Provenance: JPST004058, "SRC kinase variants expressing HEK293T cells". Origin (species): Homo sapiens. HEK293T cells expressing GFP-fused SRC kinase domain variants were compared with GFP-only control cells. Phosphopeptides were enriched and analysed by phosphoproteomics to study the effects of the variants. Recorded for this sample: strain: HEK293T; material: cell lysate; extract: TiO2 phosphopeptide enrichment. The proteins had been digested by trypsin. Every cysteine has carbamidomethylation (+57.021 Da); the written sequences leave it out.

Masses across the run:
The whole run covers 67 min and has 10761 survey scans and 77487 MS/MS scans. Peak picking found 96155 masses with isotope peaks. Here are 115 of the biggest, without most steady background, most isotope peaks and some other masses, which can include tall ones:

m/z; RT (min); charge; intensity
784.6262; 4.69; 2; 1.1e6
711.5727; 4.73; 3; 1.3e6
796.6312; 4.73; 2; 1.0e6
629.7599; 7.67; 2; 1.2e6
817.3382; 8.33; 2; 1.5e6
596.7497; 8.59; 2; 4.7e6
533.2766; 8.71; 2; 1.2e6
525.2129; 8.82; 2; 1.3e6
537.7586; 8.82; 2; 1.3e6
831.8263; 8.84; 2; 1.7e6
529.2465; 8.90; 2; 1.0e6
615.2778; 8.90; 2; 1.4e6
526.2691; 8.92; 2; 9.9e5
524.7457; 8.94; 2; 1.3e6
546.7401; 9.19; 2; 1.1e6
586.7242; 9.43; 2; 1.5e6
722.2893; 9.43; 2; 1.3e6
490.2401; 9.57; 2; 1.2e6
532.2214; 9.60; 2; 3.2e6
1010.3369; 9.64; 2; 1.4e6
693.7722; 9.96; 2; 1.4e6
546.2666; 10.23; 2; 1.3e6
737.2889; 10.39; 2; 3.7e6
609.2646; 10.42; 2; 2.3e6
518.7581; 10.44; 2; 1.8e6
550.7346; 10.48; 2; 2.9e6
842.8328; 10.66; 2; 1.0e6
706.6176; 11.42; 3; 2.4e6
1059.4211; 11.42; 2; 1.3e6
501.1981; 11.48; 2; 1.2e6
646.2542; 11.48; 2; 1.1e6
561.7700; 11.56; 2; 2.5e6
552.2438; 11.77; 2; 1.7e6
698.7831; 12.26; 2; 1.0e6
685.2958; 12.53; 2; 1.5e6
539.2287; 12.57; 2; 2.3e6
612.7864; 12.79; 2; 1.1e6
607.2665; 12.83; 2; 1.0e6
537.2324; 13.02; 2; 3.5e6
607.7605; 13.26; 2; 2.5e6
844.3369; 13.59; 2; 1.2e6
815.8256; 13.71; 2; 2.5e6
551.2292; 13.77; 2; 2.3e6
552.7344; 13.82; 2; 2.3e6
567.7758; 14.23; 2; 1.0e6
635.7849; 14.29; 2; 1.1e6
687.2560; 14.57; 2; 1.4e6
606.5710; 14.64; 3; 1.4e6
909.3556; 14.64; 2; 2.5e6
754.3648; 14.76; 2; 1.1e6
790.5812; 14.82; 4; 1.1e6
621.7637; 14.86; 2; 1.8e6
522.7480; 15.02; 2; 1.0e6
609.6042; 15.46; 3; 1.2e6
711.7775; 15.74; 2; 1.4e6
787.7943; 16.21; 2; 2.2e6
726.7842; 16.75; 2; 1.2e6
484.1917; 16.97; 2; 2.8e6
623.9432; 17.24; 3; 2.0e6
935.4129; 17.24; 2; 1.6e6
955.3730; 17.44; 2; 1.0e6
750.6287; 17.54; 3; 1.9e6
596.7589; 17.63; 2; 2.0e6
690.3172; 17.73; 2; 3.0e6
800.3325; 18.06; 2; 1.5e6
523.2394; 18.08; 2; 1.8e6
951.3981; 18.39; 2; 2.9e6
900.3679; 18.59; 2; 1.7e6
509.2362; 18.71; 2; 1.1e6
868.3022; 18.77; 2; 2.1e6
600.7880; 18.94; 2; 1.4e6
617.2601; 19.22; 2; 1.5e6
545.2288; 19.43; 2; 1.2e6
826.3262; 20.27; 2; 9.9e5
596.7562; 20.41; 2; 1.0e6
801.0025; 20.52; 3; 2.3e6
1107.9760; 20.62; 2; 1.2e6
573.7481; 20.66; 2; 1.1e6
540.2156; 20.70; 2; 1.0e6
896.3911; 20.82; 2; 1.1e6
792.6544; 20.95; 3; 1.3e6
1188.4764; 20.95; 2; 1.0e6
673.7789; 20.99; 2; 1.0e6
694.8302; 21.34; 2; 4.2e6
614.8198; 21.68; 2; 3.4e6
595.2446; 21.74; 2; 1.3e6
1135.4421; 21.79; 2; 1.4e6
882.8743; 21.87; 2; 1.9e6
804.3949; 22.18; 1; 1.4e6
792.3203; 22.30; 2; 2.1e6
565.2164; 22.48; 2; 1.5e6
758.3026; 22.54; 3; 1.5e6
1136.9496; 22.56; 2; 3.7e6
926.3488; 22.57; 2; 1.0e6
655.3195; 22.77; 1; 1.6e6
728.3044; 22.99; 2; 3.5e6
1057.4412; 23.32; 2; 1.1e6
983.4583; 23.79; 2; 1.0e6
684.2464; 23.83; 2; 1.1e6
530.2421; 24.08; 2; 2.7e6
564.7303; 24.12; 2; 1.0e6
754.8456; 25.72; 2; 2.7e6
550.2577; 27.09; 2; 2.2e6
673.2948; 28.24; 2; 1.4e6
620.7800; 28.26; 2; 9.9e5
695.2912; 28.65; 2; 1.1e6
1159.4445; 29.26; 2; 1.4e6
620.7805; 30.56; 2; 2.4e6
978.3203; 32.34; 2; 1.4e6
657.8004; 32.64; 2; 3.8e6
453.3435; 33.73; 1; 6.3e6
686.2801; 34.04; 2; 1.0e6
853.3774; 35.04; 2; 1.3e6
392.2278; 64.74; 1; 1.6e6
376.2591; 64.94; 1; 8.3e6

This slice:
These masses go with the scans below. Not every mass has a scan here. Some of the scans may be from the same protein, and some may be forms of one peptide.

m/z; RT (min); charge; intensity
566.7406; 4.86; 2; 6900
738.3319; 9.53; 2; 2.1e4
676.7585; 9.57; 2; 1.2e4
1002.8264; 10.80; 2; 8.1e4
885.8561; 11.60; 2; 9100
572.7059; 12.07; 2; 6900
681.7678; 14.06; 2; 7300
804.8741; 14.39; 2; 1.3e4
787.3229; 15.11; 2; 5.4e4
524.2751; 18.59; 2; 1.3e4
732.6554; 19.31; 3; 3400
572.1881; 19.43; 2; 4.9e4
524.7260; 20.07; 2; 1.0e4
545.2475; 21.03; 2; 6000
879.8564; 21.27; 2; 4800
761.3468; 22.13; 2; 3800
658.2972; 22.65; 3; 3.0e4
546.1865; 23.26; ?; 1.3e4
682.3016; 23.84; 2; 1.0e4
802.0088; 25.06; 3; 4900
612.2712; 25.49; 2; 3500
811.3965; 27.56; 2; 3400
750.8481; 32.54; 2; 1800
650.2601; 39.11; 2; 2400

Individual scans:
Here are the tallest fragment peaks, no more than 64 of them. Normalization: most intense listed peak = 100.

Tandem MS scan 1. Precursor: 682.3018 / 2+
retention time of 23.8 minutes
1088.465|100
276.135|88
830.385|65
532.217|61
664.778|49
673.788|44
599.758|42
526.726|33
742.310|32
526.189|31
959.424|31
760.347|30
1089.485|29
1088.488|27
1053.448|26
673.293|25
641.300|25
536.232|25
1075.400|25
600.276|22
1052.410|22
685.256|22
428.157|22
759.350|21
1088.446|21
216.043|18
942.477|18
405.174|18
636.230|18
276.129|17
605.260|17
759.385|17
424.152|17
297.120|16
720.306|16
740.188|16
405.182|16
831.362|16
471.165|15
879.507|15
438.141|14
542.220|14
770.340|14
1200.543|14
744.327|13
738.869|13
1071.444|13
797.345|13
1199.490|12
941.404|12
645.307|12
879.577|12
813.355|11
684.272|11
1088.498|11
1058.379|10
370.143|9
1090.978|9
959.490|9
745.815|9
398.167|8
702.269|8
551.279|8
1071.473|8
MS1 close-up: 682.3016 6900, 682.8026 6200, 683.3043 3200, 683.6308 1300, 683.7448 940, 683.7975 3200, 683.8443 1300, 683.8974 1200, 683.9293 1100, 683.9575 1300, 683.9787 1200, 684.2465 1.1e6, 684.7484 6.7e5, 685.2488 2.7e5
Best match: FQEEANIY(ph)AAK [low] / FQEEANLY(ph)AAK [low]
The sequence fits with Ile and with Leu.
From: Pre-B-cell leukemia transcription factor 1 (PBX1, P40424) (or a close relative)
Annotated peaks for the first candidate: 216.043: Imm-Y(ph), 276.135: b2, 405.174: b3, 428.157: internal IY(ph)A, 471.165: internal NIY(ph), 532.217: y4, 536.232: y9-NH3²⁺, 599.758: y10-H2O²⁺, 605.260: b5, 645.307: y5, 673.293: prec-H2O²⁺, 673.788: prec-NH3²⁺, 702.269: b6-NH3, 742.310: y6-NH3, 759.350: y6, 813.355: y7-NH3, 830.385: y7, 941.404: y8-H2O, 959.424: y8, 1058.379: b8-NH3, 1071.444: y9-NH3, 1075.400: b8, 1088.465: y9, 1199.490: b10-H2O

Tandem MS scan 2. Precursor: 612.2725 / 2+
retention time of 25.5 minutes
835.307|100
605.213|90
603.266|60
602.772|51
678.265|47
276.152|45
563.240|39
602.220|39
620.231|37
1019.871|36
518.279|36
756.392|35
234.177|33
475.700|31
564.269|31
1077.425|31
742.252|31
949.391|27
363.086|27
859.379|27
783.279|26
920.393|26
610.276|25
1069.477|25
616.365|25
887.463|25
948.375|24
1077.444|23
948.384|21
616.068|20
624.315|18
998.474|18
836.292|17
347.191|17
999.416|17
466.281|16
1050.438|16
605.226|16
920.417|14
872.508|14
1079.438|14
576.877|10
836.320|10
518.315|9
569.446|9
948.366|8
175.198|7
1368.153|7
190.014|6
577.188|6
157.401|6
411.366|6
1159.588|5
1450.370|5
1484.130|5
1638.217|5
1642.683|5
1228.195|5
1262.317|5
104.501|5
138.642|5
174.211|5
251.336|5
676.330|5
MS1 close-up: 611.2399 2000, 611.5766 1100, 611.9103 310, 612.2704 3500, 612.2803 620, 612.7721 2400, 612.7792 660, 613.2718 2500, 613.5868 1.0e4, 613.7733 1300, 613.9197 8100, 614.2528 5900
Best match: (pyro)-QIY(ph)HTELEK [very high]
From: Pre-B-cell leukemia transcription factor 1 (PBX1, P40424) (or a close relative)
Annotated peaks: 276.152: y2, 518.279: y4, 603.266: prec-H2O²⁺, 605.213: b4, 756.392: y6, 835.307: b6, 920.393: a7, 948.384: b7, 999.416: y7, 1077.425: b8

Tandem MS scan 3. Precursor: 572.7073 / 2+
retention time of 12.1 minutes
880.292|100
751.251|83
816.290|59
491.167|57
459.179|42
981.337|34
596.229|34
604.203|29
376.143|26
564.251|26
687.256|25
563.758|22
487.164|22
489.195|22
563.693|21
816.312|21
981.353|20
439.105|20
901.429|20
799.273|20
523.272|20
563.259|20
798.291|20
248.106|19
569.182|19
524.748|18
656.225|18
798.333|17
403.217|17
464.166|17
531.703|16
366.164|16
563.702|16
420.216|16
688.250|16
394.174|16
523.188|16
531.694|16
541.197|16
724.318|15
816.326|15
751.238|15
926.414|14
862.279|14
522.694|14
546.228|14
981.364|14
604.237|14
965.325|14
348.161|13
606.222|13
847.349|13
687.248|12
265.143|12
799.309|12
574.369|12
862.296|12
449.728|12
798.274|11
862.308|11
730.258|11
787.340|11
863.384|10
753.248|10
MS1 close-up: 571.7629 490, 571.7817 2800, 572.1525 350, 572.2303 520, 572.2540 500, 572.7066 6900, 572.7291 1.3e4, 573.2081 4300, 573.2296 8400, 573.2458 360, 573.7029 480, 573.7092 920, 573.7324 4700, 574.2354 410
Best match: YTEM(ox)DY(ph)AR [very high]
From: mRNA turnover protein 4 homolog (MRTO4, Q9UKD2)
Annotated peaks: 366.164: a3, 489.195: y3, 491.167: y7²⁺, 523.188: b4-H2O, 541.197: b4, 563.702: prec-H2O²⁺, 656.225: b5, 687.248: y5-CH4SO, 751.251: y5, 816.290: y6-CH4SO, 862.279: y6-H2O, 880.292: y6, 981.337: y7

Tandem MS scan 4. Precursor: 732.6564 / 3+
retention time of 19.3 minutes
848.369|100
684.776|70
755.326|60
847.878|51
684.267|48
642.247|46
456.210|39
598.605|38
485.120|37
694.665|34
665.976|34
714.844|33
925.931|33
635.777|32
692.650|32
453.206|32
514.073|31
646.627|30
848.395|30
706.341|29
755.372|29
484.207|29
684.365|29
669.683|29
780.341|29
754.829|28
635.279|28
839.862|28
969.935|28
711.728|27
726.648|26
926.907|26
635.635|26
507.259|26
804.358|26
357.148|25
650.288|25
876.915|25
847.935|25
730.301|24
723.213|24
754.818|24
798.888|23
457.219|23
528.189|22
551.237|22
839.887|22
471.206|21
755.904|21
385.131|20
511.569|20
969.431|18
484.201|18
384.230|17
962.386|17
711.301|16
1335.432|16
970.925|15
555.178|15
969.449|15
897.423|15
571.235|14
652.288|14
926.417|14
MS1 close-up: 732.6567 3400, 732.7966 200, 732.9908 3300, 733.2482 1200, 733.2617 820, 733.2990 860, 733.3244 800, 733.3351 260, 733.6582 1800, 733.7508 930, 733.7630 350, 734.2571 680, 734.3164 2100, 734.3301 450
Best match: EESGVSVSNSQPTNES(ph)HSIK [low] / EESGVSVSNSQPTNESHS(ph)IK [very low] / EESGVSVSNSQPT(ph)NESHSIK [very low] / EESGVSVSNS(ph)QPTNESHSIK [very low]
Same sequence; the site is what is uncertain.
From: Equilibrative nucleoside transporter 1 (SLC29A1, Q99808)
Annotated peaks for the first candidate: 385.131: b4-H2O, 484.201: b5-H2O, 571.235: b6-H2O, 646.627: y18³⁺, 711.301: y12²⁺, 726.648: prec-H2O³⁺, 754.818: y13²⁺, 755.372: y14-H3PO4²⁺, 780.341: y6, 798.888: y15-H3PO4²⁺, 804.358: y14²⁺, 847.878: y15²⁺, 876.915: y17-H3PO4²⁺, 897.423: y16²⁺, 925.931: y17²⁺, 969.431: y18²⁺, 969.935: y18²⁺+i

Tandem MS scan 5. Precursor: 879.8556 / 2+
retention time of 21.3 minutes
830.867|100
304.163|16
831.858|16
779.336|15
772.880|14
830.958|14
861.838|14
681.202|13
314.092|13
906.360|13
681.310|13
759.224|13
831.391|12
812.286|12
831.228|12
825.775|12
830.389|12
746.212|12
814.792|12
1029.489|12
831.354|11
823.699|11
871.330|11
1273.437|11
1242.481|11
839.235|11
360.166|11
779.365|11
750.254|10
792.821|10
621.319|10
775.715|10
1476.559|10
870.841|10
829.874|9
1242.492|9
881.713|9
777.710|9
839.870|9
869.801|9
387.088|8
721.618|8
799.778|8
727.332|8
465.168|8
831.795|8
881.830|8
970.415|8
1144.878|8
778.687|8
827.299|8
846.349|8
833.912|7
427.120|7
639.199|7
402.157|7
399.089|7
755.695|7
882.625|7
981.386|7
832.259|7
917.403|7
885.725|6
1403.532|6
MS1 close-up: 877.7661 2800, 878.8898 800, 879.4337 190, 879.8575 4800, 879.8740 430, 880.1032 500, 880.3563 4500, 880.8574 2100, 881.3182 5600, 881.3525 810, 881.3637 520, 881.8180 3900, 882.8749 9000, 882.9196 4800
Best match: SSGS(ph)TTELHCVTDER [low] / SSGST(ph)TELHCVTDER [very low] / SSGSTT(ph)ELHCVTDER [very low] / S(ph)SGSTTELHCVTDER [very low]
Same sequence; the site is what is uncertain.
From: Adenomatous polyposis coli protein (APC, P25054)
Annotated peaks for the first candidate: 304.163: y2, 399.089: b4, 402.157: b5-H3PO4, 427.120: internal GS(ph)TT, 779.336: y6, 792.821: y13²⁺, 830.867: prec-H3PO4²⁺, 870.841: prec-H2O²⁺, 871.330: prec-NH3²⁺, 1029.489: y8

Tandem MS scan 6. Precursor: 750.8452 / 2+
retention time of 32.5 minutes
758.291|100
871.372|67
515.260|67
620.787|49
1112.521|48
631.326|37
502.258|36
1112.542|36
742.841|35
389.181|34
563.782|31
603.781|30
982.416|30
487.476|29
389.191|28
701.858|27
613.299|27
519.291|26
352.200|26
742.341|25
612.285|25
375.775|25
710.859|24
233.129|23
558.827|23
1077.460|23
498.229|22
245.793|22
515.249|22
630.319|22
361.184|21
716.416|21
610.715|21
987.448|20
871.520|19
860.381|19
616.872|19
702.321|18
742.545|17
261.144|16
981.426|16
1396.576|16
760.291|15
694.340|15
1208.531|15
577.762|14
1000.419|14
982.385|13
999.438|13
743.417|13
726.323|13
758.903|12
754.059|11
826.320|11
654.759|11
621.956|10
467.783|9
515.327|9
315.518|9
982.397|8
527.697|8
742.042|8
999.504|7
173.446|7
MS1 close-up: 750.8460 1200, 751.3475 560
Best match: PYQLQIY(ph)PNER [very high]
From: Dipeptidyl peptidase 9 (DPP9, Q86TI2)
Annotated peaks: 233.129: a2, 361.184: a3, 389.181: b3, 498.229: y4-NH3, 502.258: b4, 515.260: y4, 612.285: y9-NH3²⁺, 613.299: b5-NH3, 620.787: y9²⁺, 630.319: b5, 701.858: prec-H3PO4²⁺, 702.321: y10²⁺, 742.341: prec-NH3²⁺, 742.841: prec-NH3²⁺+i, 743.417: b6, 758.291: y5, 871.372: y6, 981.426: y7-H2O, 982.397: y7-NH3, 999.438: y7, 1112.521: y8

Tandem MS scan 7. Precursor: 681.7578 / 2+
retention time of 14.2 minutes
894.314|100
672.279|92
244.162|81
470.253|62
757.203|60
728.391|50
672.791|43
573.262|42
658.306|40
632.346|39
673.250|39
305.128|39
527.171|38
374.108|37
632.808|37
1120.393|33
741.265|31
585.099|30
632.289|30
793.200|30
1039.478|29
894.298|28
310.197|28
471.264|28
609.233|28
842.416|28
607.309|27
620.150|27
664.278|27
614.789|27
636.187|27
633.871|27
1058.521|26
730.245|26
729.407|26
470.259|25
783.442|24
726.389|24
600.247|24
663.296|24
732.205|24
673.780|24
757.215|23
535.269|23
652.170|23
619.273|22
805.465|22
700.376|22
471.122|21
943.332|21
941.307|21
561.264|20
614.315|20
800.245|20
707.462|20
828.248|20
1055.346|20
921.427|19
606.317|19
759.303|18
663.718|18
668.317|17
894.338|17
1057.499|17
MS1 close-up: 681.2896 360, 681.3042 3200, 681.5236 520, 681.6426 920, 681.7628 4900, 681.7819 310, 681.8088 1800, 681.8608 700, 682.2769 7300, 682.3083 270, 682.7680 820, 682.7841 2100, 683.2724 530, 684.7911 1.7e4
Best match: SCEY(ph)HALCSR [high]
From: Neuralized-like protein 4 (NEURL4, Q96JN8)
Annotated peaks: 535.269: y4, 606.317: y5, 620.150: b4, 673.250: prec-NH3²⁺, 757.203: b5, 800.245: a6, 828.248: b6, 941.307: b7

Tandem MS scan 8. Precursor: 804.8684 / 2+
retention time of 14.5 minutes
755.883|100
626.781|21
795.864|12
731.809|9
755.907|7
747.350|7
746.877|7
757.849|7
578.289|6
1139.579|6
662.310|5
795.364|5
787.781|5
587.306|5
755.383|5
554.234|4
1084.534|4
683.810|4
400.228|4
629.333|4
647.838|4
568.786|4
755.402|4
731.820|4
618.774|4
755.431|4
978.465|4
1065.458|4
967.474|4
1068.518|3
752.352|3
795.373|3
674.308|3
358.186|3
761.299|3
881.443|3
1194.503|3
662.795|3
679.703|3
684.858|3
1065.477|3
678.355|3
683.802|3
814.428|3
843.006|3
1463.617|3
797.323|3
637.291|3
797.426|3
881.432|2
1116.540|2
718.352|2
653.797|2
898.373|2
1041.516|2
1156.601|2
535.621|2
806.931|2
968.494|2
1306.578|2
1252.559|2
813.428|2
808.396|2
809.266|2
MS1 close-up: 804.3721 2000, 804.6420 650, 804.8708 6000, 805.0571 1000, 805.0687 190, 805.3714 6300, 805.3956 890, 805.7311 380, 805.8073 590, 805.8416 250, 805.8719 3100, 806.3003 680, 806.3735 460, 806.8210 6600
Best match: none found

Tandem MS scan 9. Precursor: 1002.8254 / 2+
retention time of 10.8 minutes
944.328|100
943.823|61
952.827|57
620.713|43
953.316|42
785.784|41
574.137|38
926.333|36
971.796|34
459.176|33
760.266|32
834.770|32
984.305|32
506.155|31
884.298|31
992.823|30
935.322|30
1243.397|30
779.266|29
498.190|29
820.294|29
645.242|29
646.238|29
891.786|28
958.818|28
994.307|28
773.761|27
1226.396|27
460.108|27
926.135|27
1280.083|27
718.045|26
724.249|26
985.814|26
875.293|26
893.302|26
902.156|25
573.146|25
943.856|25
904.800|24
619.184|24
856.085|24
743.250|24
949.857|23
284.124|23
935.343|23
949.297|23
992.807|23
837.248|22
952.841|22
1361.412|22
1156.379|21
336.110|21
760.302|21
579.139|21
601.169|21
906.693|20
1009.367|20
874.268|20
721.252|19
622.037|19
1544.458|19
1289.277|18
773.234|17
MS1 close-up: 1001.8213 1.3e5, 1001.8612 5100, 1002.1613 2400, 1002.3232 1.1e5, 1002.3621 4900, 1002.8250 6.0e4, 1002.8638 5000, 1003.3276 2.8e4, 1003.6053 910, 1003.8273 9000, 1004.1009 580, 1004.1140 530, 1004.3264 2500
Best match: unassigned

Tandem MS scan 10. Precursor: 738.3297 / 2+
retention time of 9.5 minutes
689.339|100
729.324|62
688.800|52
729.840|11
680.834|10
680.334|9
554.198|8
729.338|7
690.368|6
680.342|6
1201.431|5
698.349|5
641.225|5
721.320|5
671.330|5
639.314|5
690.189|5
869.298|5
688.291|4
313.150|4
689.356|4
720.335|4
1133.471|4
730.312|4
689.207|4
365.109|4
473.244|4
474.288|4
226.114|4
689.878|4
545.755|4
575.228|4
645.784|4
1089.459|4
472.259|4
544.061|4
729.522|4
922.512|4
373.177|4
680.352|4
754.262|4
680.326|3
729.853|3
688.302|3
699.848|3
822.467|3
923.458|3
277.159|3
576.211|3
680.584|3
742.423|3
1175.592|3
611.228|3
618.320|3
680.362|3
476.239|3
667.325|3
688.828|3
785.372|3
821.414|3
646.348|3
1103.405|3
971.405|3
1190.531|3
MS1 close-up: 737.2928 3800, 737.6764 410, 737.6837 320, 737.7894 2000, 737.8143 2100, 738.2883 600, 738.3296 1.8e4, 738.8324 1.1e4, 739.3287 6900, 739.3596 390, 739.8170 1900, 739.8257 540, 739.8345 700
Best match: ERTS(ph)TSSSSVQAR [moderate] / ERTST(ph)SSSSVQAR [very low]
Same sequence; the site is what is uncertain.
From: Apoptotic chromatin condensation inducer in the nucleus (ACIN1, Q9UKV3), if the peptide is right
Annotated peaks for the first candidate: 554.198: b4, 689.339: prec-H3PO4²⁺, 729.324: prec-H2O²⁺, 821.414: y8, 1089.459: y10

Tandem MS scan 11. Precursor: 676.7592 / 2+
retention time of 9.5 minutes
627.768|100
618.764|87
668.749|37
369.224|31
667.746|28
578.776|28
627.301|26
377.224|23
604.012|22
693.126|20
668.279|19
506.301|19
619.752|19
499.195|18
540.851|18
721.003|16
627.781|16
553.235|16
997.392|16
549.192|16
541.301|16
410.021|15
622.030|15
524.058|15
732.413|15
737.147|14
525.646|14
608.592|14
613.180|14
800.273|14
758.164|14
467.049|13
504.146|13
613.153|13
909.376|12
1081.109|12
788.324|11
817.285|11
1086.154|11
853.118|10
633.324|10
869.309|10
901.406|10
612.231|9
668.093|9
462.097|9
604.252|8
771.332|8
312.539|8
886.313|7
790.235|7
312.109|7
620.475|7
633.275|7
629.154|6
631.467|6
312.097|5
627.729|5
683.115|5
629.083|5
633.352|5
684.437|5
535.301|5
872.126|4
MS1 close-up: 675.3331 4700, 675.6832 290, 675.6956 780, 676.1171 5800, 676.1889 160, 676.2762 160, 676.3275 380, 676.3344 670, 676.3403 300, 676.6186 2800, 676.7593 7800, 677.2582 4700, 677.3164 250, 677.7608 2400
Best match: EKS(ph)KS(ph)PS(ph)PPR [very high]
From: Apoptotic chromatin condensation inducer in the nucleus (ACIN1, Q9UKV3)
Annotated peaks: 369.224: y3, 499.195: y8-H3PO4²⁺, 535.301: y5-H3PO4, 553.235: b4, 612.231: y9²⁺, 627.768: prec-H3PO4²⁺, 633.275: y5, 667.746: prec-H2O²⁺, 800.273: y6, 817.285: b6, 886.313: b7-H3PO4, 997.392: y8-H3PO4

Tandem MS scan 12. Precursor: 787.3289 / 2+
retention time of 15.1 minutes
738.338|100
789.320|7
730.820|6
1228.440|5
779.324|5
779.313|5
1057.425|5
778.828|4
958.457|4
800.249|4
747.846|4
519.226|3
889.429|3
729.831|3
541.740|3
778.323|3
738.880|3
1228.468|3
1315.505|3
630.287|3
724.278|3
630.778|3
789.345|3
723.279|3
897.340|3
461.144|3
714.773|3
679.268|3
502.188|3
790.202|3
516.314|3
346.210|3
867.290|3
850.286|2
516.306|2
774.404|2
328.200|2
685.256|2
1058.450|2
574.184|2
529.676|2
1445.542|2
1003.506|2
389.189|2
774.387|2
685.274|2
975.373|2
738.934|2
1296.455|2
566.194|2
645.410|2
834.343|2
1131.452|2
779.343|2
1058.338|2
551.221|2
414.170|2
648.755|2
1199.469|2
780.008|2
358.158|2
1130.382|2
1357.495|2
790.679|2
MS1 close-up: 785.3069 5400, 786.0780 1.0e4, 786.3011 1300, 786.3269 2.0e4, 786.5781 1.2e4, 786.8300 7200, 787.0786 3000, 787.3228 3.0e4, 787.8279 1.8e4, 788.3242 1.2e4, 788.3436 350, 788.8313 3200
Best match: KMEES(ph)DEEAVQAK [very high]
From: Lysine-specific demethylase 2A (KDM2A, Q9Y2K7)
Annotated peaks: 328.200: y3-H2O, 346.210: y3, 389.189: b3, 516.314: y5, 529.676: b8²⁺, 648.755: y11-H2O²⁺, 714.773: y12-NH3²⁺, 723.279: y12²⁺, 738.338: prec-H3PO4²⁺, 774.404: y7, 778.323: prec-H2O²⁺, 778.828: prec-NH3²⁺, 779.324: prec-NH3²⁺+i, 800.249: b6, 889.429: y8, 958.457: y9-H3PO4, 1058.338: b8, 1228.440: b10, 1445.542: y12

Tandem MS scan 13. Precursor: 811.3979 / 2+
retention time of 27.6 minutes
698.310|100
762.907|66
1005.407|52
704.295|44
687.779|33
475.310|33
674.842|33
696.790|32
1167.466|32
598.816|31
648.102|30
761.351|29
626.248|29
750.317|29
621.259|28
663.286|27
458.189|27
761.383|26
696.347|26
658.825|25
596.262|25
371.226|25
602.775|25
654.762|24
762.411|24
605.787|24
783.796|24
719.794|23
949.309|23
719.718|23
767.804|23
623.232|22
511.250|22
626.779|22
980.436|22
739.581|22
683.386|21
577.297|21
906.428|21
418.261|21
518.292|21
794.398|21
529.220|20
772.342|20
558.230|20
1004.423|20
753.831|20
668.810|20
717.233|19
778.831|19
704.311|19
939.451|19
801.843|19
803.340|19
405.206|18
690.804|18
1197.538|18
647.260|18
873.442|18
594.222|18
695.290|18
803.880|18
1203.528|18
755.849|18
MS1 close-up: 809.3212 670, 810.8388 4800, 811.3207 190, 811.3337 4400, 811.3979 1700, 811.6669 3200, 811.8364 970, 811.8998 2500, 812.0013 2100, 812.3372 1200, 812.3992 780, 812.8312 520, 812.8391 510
Best match: LLSGPSQES(ph)PQTLGK [low]
From: DNA-binding protein REPIN1 (REPIN1, Q9BWE0), if the peptide is right
Annotated peaks: 371.226: b4, 418.261: y4, 577.297: y11-H3PO4²⁺, 698.310: y13²⁺, 762.411: prec-H3PO4²⁺, 794.398: b8-H2O

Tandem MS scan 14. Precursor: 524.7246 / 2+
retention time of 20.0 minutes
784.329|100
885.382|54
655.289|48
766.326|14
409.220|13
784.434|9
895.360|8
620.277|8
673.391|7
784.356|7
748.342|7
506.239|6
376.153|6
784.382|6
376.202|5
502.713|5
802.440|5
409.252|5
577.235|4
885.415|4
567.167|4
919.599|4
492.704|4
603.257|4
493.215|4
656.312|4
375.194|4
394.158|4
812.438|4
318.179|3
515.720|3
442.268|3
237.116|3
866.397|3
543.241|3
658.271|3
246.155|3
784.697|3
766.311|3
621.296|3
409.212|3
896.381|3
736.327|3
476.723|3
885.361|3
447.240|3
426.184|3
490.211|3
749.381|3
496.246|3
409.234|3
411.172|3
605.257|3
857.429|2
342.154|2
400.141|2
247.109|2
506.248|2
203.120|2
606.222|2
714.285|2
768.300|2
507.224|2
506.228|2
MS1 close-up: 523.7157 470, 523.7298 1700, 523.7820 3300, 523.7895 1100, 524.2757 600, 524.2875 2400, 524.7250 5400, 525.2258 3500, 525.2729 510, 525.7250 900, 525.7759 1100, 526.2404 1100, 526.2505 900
Compared with scan 3, the neutral mass is about 95.97 Da lighter. Moved by the same mass: that scan's y5 to 655.289, y6 to 784.329, y7 to 885.382.
Best match: YTEMDYAR [very high]
From: mRNA turnover protein 4 homolog (MRTO4, Q9UKD2)
Annotated peaks: 246.155: y2, 247.109: b2-H2O, 376.153: b3-H2O, 394.158: b3, 409.220: y3, 506.239: y4-H2O, 507.224: y4-NH3, 515.720: prec-H2O²⁺, 655.289: y5, 766.326: y6-H2O, 784.329: y6, 885.382: y7

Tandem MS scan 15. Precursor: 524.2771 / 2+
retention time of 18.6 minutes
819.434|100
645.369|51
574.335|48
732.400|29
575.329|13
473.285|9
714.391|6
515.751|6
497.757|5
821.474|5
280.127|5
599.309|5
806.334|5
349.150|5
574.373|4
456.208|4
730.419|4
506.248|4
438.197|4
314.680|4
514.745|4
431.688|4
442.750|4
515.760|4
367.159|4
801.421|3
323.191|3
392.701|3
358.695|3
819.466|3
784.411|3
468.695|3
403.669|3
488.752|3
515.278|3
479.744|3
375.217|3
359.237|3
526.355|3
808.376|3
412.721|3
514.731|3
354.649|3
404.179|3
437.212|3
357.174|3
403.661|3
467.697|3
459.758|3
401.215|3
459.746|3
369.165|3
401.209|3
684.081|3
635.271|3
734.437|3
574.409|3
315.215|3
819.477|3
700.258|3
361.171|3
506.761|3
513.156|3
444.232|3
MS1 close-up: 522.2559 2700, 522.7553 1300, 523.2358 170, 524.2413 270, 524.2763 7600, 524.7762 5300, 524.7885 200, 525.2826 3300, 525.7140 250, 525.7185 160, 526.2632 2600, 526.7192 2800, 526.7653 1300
Best match: EVSSATNALR [very high]
From: U1 small nuclear ribonucleoprotein A (SNRPA, P09012)
Annotated peaks: 314.680: y6-NH3²⁺, 323.191: y6²⁺, 359.237: y3, 401.215: y8-H2O²⁺, 456.208: b5-H2O, 459.758: y9²⁺, 473.285: y4, 515.278: prec-H2O²⁺, 515.760: prec-NH3²⁺, 574.335: y5, 645.369: y6, 714.391: y7-H2O, 732.400: y7, 801.421: y8-H2O, 819.434: y8

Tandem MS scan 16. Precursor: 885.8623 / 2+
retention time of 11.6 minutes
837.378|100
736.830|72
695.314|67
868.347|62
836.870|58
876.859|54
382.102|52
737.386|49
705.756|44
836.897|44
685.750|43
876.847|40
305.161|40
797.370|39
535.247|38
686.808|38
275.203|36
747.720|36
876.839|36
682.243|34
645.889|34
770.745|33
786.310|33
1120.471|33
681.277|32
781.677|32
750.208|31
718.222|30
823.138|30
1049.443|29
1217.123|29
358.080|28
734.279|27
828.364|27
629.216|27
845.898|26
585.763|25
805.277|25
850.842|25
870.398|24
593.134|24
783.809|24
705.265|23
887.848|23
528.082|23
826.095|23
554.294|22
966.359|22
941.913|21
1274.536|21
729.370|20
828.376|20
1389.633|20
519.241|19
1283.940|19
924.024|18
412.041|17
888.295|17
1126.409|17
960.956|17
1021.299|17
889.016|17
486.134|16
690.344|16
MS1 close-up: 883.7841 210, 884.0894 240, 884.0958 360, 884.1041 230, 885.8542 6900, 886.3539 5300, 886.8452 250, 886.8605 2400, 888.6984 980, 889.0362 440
Best match: AET(ph)PTAAEDDNEGDKK [high]
From: Eukaryotic translation initiation factor 5B (EIF5B, O60841)
Annotated peaks: 275.203: y2, 382.102: b3, 686.808: y13-NH3²⁺, 690.344: y6, 695.314: y13²⁺, 736.830: y14-H3PO4²⁺, 836.870: prec-H3PO4²⁺, 837.378: prec-H3PO4²⁺+i, 876.847: prec-H2O²⁺, 966.359: b9, 1049.443: y9, 1120.471: y10, 1274.536: y12-H2O, 1389.633: y13

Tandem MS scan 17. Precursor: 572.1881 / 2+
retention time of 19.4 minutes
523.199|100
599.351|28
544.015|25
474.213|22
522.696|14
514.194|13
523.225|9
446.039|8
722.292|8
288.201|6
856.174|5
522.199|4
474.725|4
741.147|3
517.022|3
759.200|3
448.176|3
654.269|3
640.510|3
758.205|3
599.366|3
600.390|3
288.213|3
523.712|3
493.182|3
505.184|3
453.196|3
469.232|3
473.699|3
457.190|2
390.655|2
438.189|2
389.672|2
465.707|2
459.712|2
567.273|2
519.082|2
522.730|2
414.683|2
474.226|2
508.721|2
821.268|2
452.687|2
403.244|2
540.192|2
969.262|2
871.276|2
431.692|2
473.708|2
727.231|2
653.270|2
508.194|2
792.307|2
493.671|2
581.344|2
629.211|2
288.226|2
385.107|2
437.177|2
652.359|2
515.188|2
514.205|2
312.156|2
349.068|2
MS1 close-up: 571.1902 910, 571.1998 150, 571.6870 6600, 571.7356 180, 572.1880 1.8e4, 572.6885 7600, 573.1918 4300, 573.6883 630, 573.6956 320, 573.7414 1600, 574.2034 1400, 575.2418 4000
Best match: none found

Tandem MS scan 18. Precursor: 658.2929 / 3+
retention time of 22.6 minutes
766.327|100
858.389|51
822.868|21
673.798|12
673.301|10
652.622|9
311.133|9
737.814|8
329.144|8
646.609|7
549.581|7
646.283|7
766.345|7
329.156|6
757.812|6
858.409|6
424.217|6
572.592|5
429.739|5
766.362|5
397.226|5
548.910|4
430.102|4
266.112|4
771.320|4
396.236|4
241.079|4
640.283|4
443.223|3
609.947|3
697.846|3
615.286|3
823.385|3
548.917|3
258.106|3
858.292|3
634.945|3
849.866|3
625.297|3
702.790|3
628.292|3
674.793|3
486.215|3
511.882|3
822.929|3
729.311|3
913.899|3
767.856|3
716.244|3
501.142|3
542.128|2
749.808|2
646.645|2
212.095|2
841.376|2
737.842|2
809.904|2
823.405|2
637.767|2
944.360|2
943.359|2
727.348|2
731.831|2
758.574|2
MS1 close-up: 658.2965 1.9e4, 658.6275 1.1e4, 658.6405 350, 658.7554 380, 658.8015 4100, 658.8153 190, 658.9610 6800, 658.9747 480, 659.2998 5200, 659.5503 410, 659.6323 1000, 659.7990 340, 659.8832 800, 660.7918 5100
Best match: EQAIGEY(ph)EDLRAENQK [very high]
From: Shootin-1 (SHTN1, A0MZ66)
Annotated peaks: 241.079: b2-NH3, 258.106: b2, 311.133: b3-H2O, 329.144: b3, 424.217: b4-H2O, 429.739: y7²⁺, 430.102: internal GEY(ph), 548.917: y13³⁺, 572.592: y14³⁺, 628.292: b6, 652.622: prec-NH3³⁺, 673.301: y10²⁺, 673.798: y10²⁺+i, 729.311: y11-NH3²⁺, 737.814: y11²⁺, 757.812: y12-NH3²⁺, 766.327: y12²⁺, 822.868: y13²⁺, 849.866: b14²⁺, 858.389: y14²⁺, 913.899: b15²⁺

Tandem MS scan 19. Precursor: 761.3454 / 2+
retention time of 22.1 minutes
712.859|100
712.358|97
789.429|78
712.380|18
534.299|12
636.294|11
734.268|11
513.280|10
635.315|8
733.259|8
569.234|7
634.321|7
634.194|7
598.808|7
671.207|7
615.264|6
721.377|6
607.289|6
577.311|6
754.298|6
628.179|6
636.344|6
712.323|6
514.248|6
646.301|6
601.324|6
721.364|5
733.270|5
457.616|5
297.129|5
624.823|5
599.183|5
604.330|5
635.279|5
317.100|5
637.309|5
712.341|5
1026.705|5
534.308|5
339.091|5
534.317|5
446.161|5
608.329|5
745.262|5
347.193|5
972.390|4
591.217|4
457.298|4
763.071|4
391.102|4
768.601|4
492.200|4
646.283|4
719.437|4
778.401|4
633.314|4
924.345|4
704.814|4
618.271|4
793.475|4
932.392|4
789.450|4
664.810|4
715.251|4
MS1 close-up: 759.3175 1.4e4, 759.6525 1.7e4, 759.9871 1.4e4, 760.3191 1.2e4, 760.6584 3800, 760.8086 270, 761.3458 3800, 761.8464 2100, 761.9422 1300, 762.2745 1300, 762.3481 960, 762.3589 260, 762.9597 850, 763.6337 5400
Best match: S(ph)ASNGHVPGTPVYR [low] / SAS(ph)NGHVPGTPVYR [low]
Same sequence; the site is what is uncertain.
From: IQ domain-containing protein E (IQCE, Q6IPM2)
Annotated peaks for the first candidate: 513.280: y9²⁺, 534.299: y4, 598.808: y11²⁺, 633.314: y12-H2O²⁺, 634.194: b6, 635.279: b7-H3PO4, 712.358: prec-H3PO4²⁺, 712.859: prec-H3PO4²⁺+i, 715.251: b7-H2O, 733.270: b7, 789.429: y7

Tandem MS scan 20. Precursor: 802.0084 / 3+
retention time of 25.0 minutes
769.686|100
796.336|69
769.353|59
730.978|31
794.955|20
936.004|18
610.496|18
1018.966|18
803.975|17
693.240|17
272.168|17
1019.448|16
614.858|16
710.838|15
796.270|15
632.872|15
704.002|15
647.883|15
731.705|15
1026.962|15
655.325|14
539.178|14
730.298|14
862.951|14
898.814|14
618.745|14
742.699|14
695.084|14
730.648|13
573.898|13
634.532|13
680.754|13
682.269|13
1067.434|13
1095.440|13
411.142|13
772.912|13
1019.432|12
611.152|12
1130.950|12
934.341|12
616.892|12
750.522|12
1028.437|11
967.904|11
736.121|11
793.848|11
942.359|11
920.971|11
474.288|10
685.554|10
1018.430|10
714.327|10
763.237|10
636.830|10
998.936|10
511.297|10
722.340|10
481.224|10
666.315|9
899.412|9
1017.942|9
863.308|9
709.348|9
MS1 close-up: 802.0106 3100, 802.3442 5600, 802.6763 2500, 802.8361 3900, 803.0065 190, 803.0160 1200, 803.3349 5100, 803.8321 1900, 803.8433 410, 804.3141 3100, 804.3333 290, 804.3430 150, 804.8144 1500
Best match: VDHGAEIITQS(ph)PGRSS(ph)VAS(ph)PR [very low] / VDHGAEIITQS(ph)PGRS(ph)SVAS(ph)PR [very low]
Same sequence; the site is what is uncertain.
From: Microtubule-associated protein 2 (MAP2, P11137), if the peptide is right
Annotated peaks for the first candidate: 272.168: y2, 511.297: y5-H3PO4, 722.340: b7, 730.648: y19³⁺, 730.978: y19³⁺+i, 769.353: prec-H3PO4³⁺, 769.686: prec-H3PO4³⁺+i, 796.336: prec-NH3³⁺, 863.308: y7, 1017.942: b19-H3PO4²⁺, 1018.430: y18-NH3²⁺, 1095.440: y19²⁺

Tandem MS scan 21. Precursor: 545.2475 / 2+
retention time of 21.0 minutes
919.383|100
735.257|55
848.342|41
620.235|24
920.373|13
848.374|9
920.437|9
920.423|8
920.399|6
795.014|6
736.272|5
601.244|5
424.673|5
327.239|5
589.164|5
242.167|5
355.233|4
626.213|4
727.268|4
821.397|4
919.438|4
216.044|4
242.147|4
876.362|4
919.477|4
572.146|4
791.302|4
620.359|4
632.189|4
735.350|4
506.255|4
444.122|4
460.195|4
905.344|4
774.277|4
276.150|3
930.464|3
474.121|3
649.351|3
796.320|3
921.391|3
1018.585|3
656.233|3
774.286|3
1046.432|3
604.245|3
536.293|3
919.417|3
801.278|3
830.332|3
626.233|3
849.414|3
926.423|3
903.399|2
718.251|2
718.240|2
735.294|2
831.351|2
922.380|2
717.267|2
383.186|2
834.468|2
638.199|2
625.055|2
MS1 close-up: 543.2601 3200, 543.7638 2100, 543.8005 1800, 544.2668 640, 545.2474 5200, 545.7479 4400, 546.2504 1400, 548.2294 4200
Best match: AVALDTY(ph)EK [very high]
From: Conserved oligomeric Golgi complex subunit 4 (COG4, Q9H9E3)
Annotated peaks: 242.147: b3, 276.150: y2, 327.239: a4, 355.233: b4, 424.673: y6²⁺, 460.195: y7²⁺, 620.235: y4, 718.240: y5-NH3, 735.257: y5, 796.320: b7-H2O, 830.332: y6-H2O, 848.342: y6, 919.383: y7

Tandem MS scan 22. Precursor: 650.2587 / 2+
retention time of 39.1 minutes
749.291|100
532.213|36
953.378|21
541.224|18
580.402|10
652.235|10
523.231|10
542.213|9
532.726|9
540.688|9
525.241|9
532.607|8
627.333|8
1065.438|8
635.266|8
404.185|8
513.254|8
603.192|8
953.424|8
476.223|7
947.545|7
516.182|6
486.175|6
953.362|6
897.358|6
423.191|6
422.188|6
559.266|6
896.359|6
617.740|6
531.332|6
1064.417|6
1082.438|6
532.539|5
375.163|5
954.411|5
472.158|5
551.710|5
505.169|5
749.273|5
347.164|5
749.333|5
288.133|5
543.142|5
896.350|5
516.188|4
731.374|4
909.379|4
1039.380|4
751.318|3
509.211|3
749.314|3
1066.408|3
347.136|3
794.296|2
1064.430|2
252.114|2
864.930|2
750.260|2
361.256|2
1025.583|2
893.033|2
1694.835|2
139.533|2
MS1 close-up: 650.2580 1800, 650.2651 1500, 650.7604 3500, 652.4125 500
Best match: SMQGFPFY(ph)DK [very high]
From: U1 small nuclear ribonucleoprotein A (SNRPA, P09012)
Annotated peaks: 347.136: b3, 505.169: y3, 532.213: y8-H2O²⁺, 541.224: y8²⁺, 652.235: y4, 749.291: y5, 896.359: y6, 897.358: y6+i, 953.378: y7, 1064.417: y8-NH3

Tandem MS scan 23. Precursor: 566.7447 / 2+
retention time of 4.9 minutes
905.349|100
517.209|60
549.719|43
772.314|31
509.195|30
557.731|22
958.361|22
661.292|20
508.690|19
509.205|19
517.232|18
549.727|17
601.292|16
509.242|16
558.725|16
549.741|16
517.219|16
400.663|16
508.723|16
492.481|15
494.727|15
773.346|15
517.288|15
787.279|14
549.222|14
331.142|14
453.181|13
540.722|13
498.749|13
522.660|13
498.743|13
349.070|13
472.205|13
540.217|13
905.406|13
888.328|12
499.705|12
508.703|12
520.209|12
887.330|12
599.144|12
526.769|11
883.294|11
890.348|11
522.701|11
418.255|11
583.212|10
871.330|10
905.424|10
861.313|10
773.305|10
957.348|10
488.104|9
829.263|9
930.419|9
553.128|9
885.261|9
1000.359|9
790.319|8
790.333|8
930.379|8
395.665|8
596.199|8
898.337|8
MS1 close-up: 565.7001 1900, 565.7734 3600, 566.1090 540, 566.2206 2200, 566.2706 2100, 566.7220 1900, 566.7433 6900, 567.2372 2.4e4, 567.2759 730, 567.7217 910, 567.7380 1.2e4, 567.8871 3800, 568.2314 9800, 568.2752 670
Best match: VQDEY(ph)SRR [very high]
From: Synaptic vesicle glycoprotein 2A (SV2A, Q7L0J3)
Annotated peaks: 331.142: y4²⁺, 395.665: y5²⁺, 418.255: y3, 453.181: y6²⁺, 472.205: b4, 488.104: internal DEY(ph), 508.690: y7-NH3²⁺, 517.209: y7²⁺, 557.731: prec-H2O²⁺, 661.292: y4, 772.314: y5-H2O, 773.305: y5-NH3, 790.319: y5, 887.330: y6-H2O, 888.328: y6-NH3, 905.349: y6, 958.361: b7

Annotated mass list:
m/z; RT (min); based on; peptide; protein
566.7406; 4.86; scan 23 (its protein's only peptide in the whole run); VQDEY(ph)SRR; SV2A (rests on one peptide)
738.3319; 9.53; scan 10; ERTS(ph)TSSSSVQAR (uncertain); ACIN1, if the peptide is right
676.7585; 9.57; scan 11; EKS(ph)KS(ph)PS(ph)PPR; ACIN1
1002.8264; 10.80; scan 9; unassigned; -
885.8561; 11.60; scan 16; AET(ph)PTAAEDDNEGDKK; EIF5B
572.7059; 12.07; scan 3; YTEM(ox)DY(ph)AR; MRTO4
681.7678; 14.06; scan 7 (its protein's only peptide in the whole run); SCEY(ph)HALCSR; NEURL4 (rests on one peptide)
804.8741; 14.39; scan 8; unassigned; -
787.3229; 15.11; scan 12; KMEES(ph)DEEAVQAK; KDM2A
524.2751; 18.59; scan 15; EVSSATNALR; SNRPA
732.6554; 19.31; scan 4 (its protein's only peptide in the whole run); EESGVSVSNSQPTNES(ph)HSIK (site uncertain); SLC29A1 (rests on one peptide)
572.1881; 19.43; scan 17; unassigned; -
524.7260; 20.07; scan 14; YTEMDYAR; MRTO4
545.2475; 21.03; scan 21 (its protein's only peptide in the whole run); AVALDTY(ph)EK; COG4 (rests on one peptide)
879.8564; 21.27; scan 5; SSGS(ph)TTELHCVTDER (site uncertain); APC
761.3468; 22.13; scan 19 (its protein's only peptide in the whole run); S(ph)ASNGHVPGTPVYR (site uncertain); IQCE (rests on one peptide)
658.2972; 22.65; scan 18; EQAIGEY(ph)EDLRAENQK; SHTN1
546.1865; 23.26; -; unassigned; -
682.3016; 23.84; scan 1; FQEEANIY(ph)AAK (I or L uncertain); PBX1 (or a close relative)
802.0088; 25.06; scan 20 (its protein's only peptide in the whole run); VDHGAEIITQS(ph)PGRSS(ph)VAS(ph)PR (only a guess); MAP2, if the peptide is right (rests on one peptide)
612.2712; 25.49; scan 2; (pyro)-QIY(ph)HTELEK; PBX1 (or a close relative)
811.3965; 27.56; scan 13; LLSGPSQES(ph)PQTLGK (uncertain); REPIN1, if the peptide is right
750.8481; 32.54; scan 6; PYQLQIY(ph)PNER; DPP9
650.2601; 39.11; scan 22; SMQGFPFY(ph)DK; SNRPA

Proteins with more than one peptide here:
- Scans 1 and 2: 2 peptides of Pre-B-cell leukemia transcription factor 1 (PBX1, P40424). These scans cover residues 159-167 and 298-308 of its 430 residues. Each could also come from a close relative.
- Scans 15 and 22: 2 peptides of U1 small nuclear ribonucleoprotein A (SNRPA, P09012). These scans cover residues 61-80 of its 282 residues.